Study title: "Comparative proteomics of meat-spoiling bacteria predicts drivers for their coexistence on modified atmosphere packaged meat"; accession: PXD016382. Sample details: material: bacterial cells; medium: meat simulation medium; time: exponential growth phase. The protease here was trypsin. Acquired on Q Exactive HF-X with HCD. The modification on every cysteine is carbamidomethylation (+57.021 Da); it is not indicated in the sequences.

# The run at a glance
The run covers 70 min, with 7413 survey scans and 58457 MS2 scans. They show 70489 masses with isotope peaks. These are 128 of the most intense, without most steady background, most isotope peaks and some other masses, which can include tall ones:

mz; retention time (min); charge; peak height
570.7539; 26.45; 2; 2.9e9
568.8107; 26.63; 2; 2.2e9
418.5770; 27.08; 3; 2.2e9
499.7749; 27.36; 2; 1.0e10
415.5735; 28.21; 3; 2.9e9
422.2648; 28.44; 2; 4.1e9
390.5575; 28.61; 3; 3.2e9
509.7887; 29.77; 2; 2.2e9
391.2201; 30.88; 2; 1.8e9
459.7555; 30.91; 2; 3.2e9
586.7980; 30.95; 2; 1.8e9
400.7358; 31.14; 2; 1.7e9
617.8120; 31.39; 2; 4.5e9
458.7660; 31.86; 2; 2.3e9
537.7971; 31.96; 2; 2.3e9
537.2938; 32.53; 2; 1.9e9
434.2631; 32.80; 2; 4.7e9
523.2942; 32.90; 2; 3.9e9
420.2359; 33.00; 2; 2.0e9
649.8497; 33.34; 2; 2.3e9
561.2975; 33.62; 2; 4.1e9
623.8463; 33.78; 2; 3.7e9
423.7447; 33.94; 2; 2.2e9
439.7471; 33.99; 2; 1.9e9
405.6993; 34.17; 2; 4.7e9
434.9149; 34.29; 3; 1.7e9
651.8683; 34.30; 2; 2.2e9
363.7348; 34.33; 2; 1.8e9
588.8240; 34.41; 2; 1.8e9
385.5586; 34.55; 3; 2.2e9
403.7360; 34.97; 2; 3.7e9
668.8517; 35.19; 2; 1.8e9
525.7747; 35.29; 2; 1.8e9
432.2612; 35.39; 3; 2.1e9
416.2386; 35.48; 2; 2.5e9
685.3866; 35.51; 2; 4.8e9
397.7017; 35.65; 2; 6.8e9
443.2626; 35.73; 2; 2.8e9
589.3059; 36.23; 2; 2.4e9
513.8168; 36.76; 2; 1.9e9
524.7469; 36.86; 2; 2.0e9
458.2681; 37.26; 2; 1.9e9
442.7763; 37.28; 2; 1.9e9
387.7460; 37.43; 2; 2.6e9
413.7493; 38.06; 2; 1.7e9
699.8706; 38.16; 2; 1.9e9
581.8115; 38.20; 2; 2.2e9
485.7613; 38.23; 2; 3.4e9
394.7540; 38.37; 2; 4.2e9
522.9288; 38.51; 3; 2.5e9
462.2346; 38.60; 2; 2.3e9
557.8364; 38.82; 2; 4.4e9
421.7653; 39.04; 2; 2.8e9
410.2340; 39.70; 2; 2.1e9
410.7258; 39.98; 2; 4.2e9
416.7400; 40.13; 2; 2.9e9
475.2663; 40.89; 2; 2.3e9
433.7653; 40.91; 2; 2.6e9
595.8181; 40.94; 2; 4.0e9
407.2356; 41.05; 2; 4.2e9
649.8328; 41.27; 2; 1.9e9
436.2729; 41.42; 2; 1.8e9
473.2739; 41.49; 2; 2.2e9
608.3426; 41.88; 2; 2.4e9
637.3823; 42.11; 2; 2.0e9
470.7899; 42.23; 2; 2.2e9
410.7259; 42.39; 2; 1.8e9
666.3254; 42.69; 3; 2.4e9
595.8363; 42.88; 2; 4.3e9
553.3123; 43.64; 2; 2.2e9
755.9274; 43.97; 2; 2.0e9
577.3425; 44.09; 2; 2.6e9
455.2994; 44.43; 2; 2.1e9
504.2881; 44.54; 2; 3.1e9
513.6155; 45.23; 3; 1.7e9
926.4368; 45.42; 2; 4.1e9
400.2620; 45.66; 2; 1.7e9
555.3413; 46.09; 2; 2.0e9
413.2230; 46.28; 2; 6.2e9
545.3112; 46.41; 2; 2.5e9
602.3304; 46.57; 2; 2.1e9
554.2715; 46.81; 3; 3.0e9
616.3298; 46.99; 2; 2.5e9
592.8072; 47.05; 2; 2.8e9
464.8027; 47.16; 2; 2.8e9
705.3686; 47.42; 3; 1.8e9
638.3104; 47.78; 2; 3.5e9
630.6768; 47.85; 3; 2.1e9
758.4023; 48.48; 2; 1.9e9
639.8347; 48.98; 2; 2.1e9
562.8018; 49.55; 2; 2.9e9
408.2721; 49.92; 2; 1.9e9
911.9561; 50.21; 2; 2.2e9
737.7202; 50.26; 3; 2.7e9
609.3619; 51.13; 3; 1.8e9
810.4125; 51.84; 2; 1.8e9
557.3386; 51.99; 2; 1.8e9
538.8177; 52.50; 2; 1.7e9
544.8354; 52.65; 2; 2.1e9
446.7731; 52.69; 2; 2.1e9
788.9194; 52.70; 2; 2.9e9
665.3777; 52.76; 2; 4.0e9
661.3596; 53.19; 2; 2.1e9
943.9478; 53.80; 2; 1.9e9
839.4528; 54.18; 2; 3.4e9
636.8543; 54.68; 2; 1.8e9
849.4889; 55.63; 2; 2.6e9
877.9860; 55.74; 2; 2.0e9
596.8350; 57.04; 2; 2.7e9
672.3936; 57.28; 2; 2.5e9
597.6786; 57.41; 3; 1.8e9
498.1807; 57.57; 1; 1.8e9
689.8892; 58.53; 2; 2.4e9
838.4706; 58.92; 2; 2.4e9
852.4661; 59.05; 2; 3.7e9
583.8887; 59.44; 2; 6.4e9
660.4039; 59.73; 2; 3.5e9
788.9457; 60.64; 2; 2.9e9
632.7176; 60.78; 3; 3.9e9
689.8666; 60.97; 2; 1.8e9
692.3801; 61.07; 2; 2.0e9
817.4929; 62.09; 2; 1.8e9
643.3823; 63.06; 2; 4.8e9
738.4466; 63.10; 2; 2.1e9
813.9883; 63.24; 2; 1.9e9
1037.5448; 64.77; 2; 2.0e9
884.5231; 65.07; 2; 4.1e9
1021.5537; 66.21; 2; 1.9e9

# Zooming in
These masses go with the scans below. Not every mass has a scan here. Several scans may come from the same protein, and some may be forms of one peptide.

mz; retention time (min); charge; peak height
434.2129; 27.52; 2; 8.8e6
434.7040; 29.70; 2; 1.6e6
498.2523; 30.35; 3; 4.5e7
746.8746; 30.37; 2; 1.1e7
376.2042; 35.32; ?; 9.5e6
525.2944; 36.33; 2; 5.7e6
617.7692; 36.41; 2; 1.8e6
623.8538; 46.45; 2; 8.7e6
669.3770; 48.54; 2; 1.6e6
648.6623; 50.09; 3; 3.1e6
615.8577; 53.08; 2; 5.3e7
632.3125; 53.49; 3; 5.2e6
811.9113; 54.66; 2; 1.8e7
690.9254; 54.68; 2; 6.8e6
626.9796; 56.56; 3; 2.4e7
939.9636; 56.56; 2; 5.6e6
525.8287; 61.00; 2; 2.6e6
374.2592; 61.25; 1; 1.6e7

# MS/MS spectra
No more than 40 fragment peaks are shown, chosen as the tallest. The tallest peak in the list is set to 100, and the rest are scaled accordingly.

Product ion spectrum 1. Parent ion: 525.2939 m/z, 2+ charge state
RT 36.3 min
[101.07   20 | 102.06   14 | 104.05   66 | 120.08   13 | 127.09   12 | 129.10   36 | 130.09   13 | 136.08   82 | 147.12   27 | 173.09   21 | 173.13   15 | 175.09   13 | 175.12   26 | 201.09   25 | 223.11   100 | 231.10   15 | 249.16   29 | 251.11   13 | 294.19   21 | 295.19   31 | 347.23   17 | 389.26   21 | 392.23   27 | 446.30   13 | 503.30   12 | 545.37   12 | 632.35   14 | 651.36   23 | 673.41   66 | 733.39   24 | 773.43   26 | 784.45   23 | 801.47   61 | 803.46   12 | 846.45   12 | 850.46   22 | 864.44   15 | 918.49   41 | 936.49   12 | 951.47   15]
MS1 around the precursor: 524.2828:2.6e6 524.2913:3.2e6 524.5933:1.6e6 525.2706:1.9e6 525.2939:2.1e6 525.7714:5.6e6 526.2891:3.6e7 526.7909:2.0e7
Annotated peaks: y1 at 147.12, y7 at 773.43, y8 at 936.49, y1-NH3 at 130.09, a2 at 249.16, Y immonium at 136.08
Plausible peptides:
#1 IYNDGIQVK (very likely, 90%)
Protein: Phage tail protein (CNY62_02420, A0A291BVX9)

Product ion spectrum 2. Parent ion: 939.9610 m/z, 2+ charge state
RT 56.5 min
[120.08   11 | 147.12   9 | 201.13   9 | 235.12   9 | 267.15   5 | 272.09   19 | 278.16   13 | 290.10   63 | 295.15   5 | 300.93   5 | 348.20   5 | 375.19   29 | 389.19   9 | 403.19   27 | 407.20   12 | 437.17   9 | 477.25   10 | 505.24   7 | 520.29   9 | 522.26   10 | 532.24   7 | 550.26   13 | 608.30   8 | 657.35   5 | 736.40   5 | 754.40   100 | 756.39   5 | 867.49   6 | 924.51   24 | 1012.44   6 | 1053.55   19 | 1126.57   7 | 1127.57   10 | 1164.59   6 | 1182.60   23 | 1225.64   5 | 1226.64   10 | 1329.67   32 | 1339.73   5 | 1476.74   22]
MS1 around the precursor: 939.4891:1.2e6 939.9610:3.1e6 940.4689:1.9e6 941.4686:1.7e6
Annotated peaks: y1 at 147.12, y2 at 278.16, y3 at 407.20, y4 at 520.29, y5 at 657.35, y6 at 754.40, y7 at 867.49, y8 at 924.51, y9 at 1053.55, y10 at 1182.60, y11 at 1329.67, y12 at 1476.74, b3 at 290.10, b4 at 403.19, b5 at 550.26, b9 at 1012.44, y3-H2O at 389.19, y6-H2O at 736.40, y10-H2O at 1164.59, b3-H2O at 272.09, a4 at 375.19, a5 at 522.26, internal PH at 235.12, internal FF-CO at 267.15, internal FF at 295.15, internal PHIE at 477.25, internal PHIEM at 608.30, F immonium at 120.08
Plausible peptides:
#1 SSDIFFEEGIPHIEMK (near certain, 99%)
Protein: Putative acetyltransferase (Polyamine degradation) (yyaT, A0A2X0SH31)

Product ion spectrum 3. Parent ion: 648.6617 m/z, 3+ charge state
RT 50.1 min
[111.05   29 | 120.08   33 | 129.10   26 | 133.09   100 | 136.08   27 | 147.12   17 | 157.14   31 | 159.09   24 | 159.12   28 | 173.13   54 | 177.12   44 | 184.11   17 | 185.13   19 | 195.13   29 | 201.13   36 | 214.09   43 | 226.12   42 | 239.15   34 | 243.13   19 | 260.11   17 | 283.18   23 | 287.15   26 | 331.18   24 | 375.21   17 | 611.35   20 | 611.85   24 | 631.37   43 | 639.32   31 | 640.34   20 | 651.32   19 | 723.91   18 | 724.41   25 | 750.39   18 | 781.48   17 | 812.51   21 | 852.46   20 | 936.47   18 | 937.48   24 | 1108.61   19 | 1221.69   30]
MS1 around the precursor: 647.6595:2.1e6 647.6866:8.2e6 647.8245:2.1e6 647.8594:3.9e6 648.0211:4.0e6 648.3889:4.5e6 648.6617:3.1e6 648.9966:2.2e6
Annotated peaks: y1 at 147.12, y7 at 852.46, b2 at 185.13, a2 at 157.14, Y immonium at 136.08
Plausible peptides:
#1 LACDVLEQYGIDYEKK (toss-up, 60%)
Protein: N5-carboxyaminoimidazole ribonucleotide mutase (purE, A0A1D2M095), if the peptide is right

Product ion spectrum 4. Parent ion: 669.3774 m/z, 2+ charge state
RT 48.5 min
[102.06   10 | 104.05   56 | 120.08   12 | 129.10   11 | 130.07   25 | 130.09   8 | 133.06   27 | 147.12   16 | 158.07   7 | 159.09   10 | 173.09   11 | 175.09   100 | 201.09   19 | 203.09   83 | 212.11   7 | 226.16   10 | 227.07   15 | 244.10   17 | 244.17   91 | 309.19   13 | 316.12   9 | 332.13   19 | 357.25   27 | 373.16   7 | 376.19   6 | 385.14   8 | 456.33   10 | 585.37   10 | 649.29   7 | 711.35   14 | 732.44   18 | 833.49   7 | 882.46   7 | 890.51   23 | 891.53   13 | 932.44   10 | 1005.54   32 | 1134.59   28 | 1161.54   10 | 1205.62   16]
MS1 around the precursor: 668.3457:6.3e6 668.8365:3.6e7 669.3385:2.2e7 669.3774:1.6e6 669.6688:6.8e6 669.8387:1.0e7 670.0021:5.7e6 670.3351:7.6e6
Annotated peaks: y1 at 147.12, y1-NH3 at 130.09
Plausible peptides:
#1 YTVNTLAITDVK (toss-up, 45%)
Protein: Phage tail protein (CNY62_02420, A0A291BVX9), if the peptide is right

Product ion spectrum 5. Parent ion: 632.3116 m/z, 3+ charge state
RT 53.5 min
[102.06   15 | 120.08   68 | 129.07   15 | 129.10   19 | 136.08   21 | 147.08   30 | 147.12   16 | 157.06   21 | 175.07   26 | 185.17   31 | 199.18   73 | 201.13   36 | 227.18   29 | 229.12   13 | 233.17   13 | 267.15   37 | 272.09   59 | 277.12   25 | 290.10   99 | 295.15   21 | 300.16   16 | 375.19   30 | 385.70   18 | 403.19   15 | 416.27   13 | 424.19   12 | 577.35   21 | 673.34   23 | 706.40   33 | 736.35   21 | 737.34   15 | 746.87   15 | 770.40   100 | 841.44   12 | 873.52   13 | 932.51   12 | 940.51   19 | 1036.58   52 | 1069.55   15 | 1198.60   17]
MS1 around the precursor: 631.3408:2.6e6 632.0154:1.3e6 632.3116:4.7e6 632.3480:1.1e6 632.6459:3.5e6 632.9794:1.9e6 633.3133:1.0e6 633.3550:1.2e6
Compared with scan 2, the neutral mass is about 16.01 Da heavier. Recurring here: that scan's b3, b4 and y1. Shifted by that mass: that scan's y5 to 673.34, y6 to 770.40, y8 to 940.51, y9 to 1069.55, y10 to 1198.60.
Annotated peaks: y1 at 147.12, y5 at 673.34, y6 at 770.40, y6++ at 385.70, y8 at 940.51, y9 at 1069.55, y10 at 1198.60, y12++ at 746.87, b2 at 175.07, b3 at 290.10, b4 at 403.19, y1-H2O at 129.10, y2-NH3 at 277.12, y6-CH4SO at 706.40, b2-H2O at 157.06, b3-H2O at 272.09, a2 at 147.08, a4 at 375.19, internal DI-CO at 201.13, internal DI at 229.12, internal FF-CO at 267.15, internal FF at 295.15, internal EGI at 300.16, internal FFE at 424.19, E immonium at 102.06, F immonium at 120.08
Plausible peptides:
#1 SSDIFFEEGIPHIEM(+15.99)K (near certain, 99%)
Protein: Putative acetyltransferase (Polyamine degradation) (yyaT, A0A2X0SH31)

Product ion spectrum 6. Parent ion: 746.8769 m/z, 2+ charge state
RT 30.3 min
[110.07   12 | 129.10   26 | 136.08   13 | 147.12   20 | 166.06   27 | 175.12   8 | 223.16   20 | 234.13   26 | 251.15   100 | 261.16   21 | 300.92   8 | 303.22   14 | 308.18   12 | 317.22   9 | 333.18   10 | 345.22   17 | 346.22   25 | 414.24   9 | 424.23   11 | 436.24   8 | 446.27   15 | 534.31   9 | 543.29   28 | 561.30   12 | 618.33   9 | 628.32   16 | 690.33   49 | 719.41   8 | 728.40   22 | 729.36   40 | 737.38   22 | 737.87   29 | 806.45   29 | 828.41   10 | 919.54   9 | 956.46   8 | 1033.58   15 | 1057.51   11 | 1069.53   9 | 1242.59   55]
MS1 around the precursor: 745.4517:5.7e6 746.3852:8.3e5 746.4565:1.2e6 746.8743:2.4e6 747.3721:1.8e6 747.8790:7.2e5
Annotated peaks: y1 at 147.12, y2 at 261.16, y3 at 424.23, y5 at 628.32, y7 at 828.41, y8 at 956.46, y9 at 1057.51, y11 at 1242.59, y12++ at 690.33, b2 at 251.15, b3 at 308.18, b4 at 436.24, b6++ at 333.18, b10 at 1069.53, y1-H2O at 129.10, a2 at 223.16, p-H2O++ at 737.87, H immonium at 110.07, Y immonium at 136.08
Plausible peptides:
#1 LHGQTQAEGFYNK (near certain, 99%)
Protein: Putative acetyltransferase (Polyamine degradation) (yyaT, A0A2X0SH31)

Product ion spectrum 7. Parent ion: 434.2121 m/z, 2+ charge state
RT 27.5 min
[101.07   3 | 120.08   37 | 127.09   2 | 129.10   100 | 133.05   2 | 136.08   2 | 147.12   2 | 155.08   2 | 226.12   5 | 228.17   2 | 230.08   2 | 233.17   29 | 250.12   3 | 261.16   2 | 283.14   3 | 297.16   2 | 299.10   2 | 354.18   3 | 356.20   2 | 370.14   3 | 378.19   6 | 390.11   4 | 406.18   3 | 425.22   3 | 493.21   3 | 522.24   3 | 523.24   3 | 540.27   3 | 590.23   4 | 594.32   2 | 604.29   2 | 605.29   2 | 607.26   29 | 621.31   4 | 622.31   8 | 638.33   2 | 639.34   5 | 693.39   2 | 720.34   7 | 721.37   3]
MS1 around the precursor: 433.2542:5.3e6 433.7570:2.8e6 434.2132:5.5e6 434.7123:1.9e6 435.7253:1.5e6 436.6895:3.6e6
Annotated peaks: y1 at 147.12, y3 at 378.19, y4 at 493.21, y5 at 607.26, y6 at 720.34, b2 at 261.16, y1-H2O at 129.10, y5-NH3 at 590.23, a2 at 233.17, internal NDC at 390.11, F immonium at 120.08, C(cam) immonium at 133.05
Plausible peptides:
#1 FINDCAK (near certain, 99%)
Protein: a variant or close relative of Putative acetyltransferase (Polyamine degradation) (yyaT, A0A2X0SH31)

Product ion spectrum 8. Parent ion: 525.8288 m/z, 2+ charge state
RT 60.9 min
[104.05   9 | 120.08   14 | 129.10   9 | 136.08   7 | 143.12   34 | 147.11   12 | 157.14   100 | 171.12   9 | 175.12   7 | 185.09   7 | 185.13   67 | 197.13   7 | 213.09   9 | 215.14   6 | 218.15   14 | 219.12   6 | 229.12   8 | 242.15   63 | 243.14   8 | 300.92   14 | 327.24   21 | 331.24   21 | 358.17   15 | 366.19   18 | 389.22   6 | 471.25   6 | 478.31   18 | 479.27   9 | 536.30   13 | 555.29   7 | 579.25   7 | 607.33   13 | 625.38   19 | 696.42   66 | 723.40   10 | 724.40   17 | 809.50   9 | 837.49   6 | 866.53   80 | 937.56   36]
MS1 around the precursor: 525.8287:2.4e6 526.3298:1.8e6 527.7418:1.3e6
Annotated peaks: y1 at 147.11, y2 at 218.15, y3 at 331.24, y4 at 478.31, y5 at 625.38, y6 at 696.42, y7 at 809.50, y8 at 866.53, y9 at 937.56, b2 at 185.13, b3 at 242.15, y1-H2O at 129.10, a2 at 157.14, internal GI-CO at 143.12, internal GI at 171.12, internal AF at 219.12, internal AFF at 366.19, internal GIAF at 389.22, internal IAFF at 479.27, F immonium at 120.08
Plausible peptides:
#1 LAGIAFFLAK (near certain, 99%)
Protein: Phage tail protein (CNY62_02420, A0A291BVX9)

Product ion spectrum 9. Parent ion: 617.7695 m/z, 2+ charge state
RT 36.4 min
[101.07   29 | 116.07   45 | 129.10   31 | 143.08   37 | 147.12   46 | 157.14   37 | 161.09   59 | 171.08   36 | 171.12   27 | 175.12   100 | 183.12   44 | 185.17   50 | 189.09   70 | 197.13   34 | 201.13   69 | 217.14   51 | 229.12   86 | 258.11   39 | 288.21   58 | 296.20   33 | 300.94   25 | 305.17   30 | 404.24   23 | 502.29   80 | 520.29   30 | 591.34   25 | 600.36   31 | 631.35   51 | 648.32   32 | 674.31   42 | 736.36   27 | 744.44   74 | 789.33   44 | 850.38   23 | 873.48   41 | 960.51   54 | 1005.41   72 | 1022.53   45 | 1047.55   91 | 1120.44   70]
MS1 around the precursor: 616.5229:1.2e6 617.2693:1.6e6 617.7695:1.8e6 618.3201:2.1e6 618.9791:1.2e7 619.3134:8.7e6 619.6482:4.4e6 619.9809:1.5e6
Annotated peaks: y1 at 147.12, y5 at 674.31, y6 at 789.33, y8 at 1005.41, y9 at 1120.44, b2 at 229.12, y1-H2O at 129.10, a2 at 201.13
Plausible peptides:
#1 IDSEDGCFYK with an M+1 precursor (near certain, 99%)
Protein: Phage tail protein (CNY62_02420, A0A291BVX9)

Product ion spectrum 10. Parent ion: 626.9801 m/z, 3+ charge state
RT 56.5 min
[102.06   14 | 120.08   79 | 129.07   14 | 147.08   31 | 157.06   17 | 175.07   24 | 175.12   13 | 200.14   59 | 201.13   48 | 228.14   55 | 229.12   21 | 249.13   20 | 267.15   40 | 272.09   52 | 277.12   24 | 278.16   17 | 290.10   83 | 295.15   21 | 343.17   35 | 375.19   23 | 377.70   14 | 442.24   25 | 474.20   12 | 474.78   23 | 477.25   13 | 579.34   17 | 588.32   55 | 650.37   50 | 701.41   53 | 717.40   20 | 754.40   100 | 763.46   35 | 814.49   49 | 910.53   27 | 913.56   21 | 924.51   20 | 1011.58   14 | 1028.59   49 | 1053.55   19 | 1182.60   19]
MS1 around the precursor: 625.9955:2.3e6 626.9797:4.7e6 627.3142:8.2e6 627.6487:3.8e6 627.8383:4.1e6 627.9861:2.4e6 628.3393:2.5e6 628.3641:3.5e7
The same neutral mass as scan 2, at another charge and at about the same time. The peaks in common include scan 2's b3, y2, y6, y8, y9 and y10.
Annotated peaks: y2 at 278.16, y6 at 754.40, y6++ at 377.70, y8 at 924.51, y9 at 1053.55, y10 at 1182.60, b2 at 175.07, b3 at 290.10, b2-H2O at 157.06, b3-H2O at 272.09, a2 at 147.08, internal PHIE at 477.25, E immonium at 102.06, F immonium at 120.08
Plausible peptides:
#1 SSDIFFEEGIPHIEMK (very likely, 90%)
Protein: Putative acetyltransferase (Polyamine degradation) (yyaT, A0A2X0SH31)
Likely co-fragmented peptide: NGATFIAASFVR (2+), giving y1 at 175.12, y5 at 579.34, y6 at 650.37, y7 at 763.46, y8 at 910.53, y9 at 1011.58

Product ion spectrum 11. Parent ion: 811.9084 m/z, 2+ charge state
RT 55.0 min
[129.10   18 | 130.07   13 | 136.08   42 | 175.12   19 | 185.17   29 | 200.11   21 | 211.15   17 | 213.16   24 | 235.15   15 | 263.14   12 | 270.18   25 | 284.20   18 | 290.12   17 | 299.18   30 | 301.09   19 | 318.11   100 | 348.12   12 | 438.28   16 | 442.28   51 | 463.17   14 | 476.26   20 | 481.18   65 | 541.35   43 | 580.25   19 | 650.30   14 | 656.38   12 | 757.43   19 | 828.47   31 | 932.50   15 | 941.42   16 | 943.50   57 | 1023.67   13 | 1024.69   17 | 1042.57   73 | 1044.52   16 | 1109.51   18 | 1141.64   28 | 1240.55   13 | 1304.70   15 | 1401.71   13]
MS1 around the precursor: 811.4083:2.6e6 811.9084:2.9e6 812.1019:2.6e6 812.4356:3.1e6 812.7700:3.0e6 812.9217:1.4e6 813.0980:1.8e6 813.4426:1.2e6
Annotated peaks: y4 at 476.26, y10 at 1109.51, y11 at 1240.55, b3 at 270.18
Plausible peptides:
#1 IGVIMGSTSDWPTMK (very likely, 90%)
Protein: N5-carboxyaminoimidazole ribonucleotide mutase (purE, A0A1D2M095)

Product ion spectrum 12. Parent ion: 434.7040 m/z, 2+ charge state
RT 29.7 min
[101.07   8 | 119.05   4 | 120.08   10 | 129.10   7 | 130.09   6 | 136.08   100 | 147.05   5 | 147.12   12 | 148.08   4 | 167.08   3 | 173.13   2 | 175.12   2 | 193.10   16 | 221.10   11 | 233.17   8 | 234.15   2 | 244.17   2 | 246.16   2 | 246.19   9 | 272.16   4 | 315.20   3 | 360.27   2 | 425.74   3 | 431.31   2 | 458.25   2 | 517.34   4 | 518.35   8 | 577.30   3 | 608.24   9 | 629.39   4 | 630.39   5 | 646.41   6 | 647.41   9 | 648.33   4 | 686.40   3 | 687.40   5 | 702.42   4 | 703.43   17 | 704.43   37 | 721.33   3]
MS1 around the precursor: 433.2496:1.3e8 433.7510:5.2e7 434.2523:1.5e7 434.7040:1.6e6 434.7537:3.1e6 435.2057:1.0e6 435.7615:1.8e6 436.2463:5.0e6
Annotated peaks: y1 at 147.12, y5 at 608.24, y6 at 721.33, y1-NH3 at 130.09, a2 at 233.17, F immonium at 120.08
Plausible peptides:
#1 FIDDCAK (very likely, 90%)
Protein: Putative acetyltransferase (Polyamine degradation) (yyaT, A0A2X0SH31)

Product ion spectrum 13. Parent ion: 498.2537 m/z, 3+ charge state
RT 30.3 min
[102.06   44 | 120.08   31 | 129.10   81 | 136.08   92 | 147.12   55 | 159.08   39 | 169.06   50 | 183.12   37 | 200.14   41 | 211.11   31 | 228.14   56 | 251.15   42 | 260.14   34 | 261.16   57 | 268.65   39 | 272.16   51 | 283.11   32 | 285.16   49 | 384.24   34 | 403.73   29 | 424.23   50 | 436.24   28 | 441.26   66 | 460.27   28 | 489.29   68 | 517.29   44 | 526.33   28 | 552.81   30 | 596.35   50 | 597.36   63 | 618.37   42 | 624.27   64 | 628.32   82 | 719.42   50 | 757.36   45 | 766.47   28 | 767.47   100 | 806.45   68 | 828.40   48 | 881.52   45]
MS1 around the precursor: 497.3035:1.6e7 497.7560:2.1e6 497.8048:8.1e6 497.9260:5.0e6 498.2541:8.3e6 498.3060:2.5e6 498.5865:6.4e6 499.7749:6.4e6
Same neutral mass as scan 6, at another charge and at about the same time. The peaks in common include scan 6's b2, b4, y1, y2, y3, y5 and y7.
Annotated peaks: y1 at 147.12, y2 at 261.16, y3 at 424.23, y5 at 628.32, y6 at 757.36, y7 at 828.40, b2 at 251.15, b4 at 436.24, y1-H2O at 129.10, b5-H2O++ at 260.14, E immonium at 102.06, F immonium at 120.08, Y immonium at 136.08
Plausible peptides:
#1 LHGQTQAEGFYNK (near certain, 99%)
Protein: Putative acetyltransferase (Polyamine degradation) (yyaT, A0A2X0SH31)

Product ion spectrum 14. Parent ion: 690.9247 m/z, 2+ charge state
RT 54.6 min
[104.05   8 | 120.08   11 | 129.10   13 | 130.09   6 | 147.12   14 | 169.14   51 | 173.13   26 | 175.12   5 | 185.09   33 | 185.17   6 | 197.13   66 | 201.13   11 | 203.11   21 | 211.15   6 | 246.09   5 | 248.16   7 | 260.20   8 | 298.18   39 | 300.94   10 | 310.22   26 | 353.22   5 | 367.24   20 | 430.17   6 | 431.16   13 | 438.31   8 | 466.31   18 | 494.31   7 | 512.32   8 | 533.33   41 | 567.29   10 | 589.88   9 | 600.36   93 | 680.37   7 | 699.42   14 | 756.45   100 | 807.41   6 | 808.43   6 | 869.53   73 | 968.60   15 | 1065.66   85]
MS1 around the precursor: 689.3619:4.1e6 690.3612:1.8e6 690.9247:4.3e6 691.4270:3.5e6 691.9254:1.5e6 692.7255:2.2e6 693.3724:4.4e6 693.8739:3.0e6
Annotated peaks: y1 at 175.12, y5 at 600.36, y6 at 699.42, y7 at 756.45, y8 at 869.53, y9 at 968.60, y10 at 1065.66, y10++ at 533.33, y11++ at 589.88, b2 at 203.11, b5 at 512.32, b2-H2O at 185.09, b3-H2O at 298.18, b5-H2O at 494.31, internal PV-CO at 169.14, internal PV at 197.13, internal LP at 211.15, internal LPV at 310.22, internal PVIG at 367.24, internal PVIGV at 466.31
Plausible peptides:
#1 TTLPVIGVPIQSR (near certain, 99%)
Protein: N5-carboxyaminoimidazole ribonucleotide mutase (purE, A0A1D2M095)

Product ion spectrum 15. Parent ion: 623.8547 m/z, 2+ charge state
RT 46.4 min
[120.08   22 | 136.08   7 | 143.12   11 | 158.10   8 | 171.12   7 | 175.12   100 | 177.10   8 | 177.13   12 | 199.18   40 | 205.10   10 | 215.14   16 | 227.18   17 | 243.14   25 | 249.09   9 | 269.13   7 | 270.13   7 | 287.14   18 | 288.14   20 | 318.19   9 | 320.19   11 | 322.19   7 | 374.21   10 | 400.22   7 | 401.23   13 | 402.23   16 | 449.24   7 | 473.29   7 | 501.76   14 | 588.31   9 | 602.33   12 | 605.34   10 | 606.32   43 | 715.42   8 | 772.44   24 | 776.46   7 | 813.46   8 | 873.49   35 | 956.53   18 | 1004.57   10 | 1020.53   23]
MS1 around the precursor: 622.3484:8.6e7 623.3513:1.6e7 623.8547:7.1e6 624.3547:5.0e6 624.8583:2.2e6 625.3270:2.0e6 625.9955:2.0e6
Annotated peaks: y1 at 175.12, y4 at 473.29, y5 at 602.33, y6 at 715.42, y7 at 772.44, y8 at 873.49, y9 at 1020.53, b2 at 227.18, b3 at 374.21, y1-NH3 at 158.10, y9-CH4SO at 956.53, y9-H2O++ at 501.76, a2 at 199.18, internal GL-CO at 143.12, internal GL at 171.12, internal LE-CO at 215.14, internal LE at 243.14, internal M(+15.99)T at 249.09
Plausible peptides:
#1 LIM(+15.99)TGLENIAR (near certain, 99%)
Protein: Putative acetyltransferase (Polyamine degradation) (yyaT, A0A2X0SH31)

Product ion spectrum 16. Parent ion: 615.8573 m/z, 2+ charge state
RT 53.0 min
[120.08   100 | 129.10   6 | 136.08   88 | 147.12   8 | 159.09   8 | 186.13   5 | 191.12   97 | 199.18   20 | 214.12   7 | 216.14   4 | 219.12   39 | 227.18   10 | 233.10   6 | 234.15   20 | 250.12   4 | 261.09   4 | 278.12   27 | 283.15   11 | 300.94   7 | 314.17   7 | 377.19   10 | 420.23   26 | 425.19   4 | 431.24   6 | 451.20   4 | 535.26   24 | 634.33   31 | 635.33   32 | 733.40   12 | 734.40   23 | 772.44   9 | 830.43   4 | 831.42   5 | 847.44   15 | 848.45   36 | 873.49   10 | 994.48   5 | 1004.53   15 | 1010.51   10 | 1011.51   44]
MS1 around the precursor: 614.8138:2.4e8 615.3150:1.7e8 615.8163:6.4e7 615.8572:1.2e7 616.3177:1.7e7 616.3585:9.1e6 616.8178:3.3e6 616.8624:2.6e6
Relative to scan 15, the neutral mass is about 15.99 Da lighter. Shared peaks include scan 15's b2, y7 and y8. Moved by the same mass: scan 15's y9 to 1004.53.
Annotated peaks: y7 at 772.44, y8 at 873.49, y9 at 1004.53, b2 at 227.18, a2 at 199.18
Plausible peptides:
#1 LIMTGLENIAR (very likely, 90%)
Protein: Putative acetyltransferase (Polyamine degradation) (yyaT, A0A2X0SH31)

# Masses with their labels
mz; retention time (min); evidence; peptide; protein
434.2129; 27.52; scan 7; FINDCAK; a variant or close relative of yyaT
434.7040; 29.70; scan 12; FIDDCAK; yyaT
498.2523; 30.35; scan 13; LHGQTQAEGFYNK; yyaT
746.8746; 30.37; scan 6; LHGQTQAEGFYNK; yyaT
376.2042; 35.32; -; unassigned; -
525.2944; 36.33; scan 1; IYNDGIQVK; Phage tail protein (A0A291BVX9)
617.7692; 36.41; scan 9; IDSEDGCFYK with an M+1 precursor; Phage tail protein (A0A291BVX9)
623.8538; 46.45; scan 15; LIM(+15.99)TGLENIAR; yyaT
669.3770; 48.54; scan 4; YTVNTLAITDVK (only a guess); Phage tail protein (A0A291BVX9), if the peptide is right
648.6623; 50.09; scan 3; LACDVLEQYGIDYEKK (uncertain); purE, if the peptide is right
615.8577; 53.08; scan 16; LIMTGLENIAR; yyaT
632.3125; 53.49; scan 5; SSDIFFEEGIPHIEM(+15.99)K; yyaT
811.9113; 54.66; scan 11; IGVIMGSTSDWPTMK; purE
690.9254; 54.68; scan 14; TTLPVIGVPIQSR; purE
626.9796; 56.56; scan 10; SSDIFFEEGIPHIEMK; yyaT
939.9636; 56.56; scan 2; SSDIFFEEGIPHIEMK; yyaT
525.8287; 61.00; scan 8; LAGIAFFLAK; Phage tail protein (A0A291BVX9)
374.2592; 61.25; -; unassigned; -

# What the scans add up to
- Scans 1, 8 and 9: 3 peptides of Phage tail protein (CNY62_02420, A0A291BVX9). These scans cover residues 236-244, 432-441 and 493-502 of its 674 residues. Scan 4 may belong here too.
- Scans 2, 5, 6, 7, 10, 12, 13, 15 and 16: 5 peptides of Putative acetyltransferase (Polyamine degradation) (yyaT, A0A2X0SH31) or of its close relatives.
- Scans 11 and 14: 2 peptides of N5-carboxyaminoimidazole ribonucleotide mutase (purE, A0A1D2M095). These scans cover residues 5-19 and 79-91 of its 162 residues. Scan 3 may belong here too.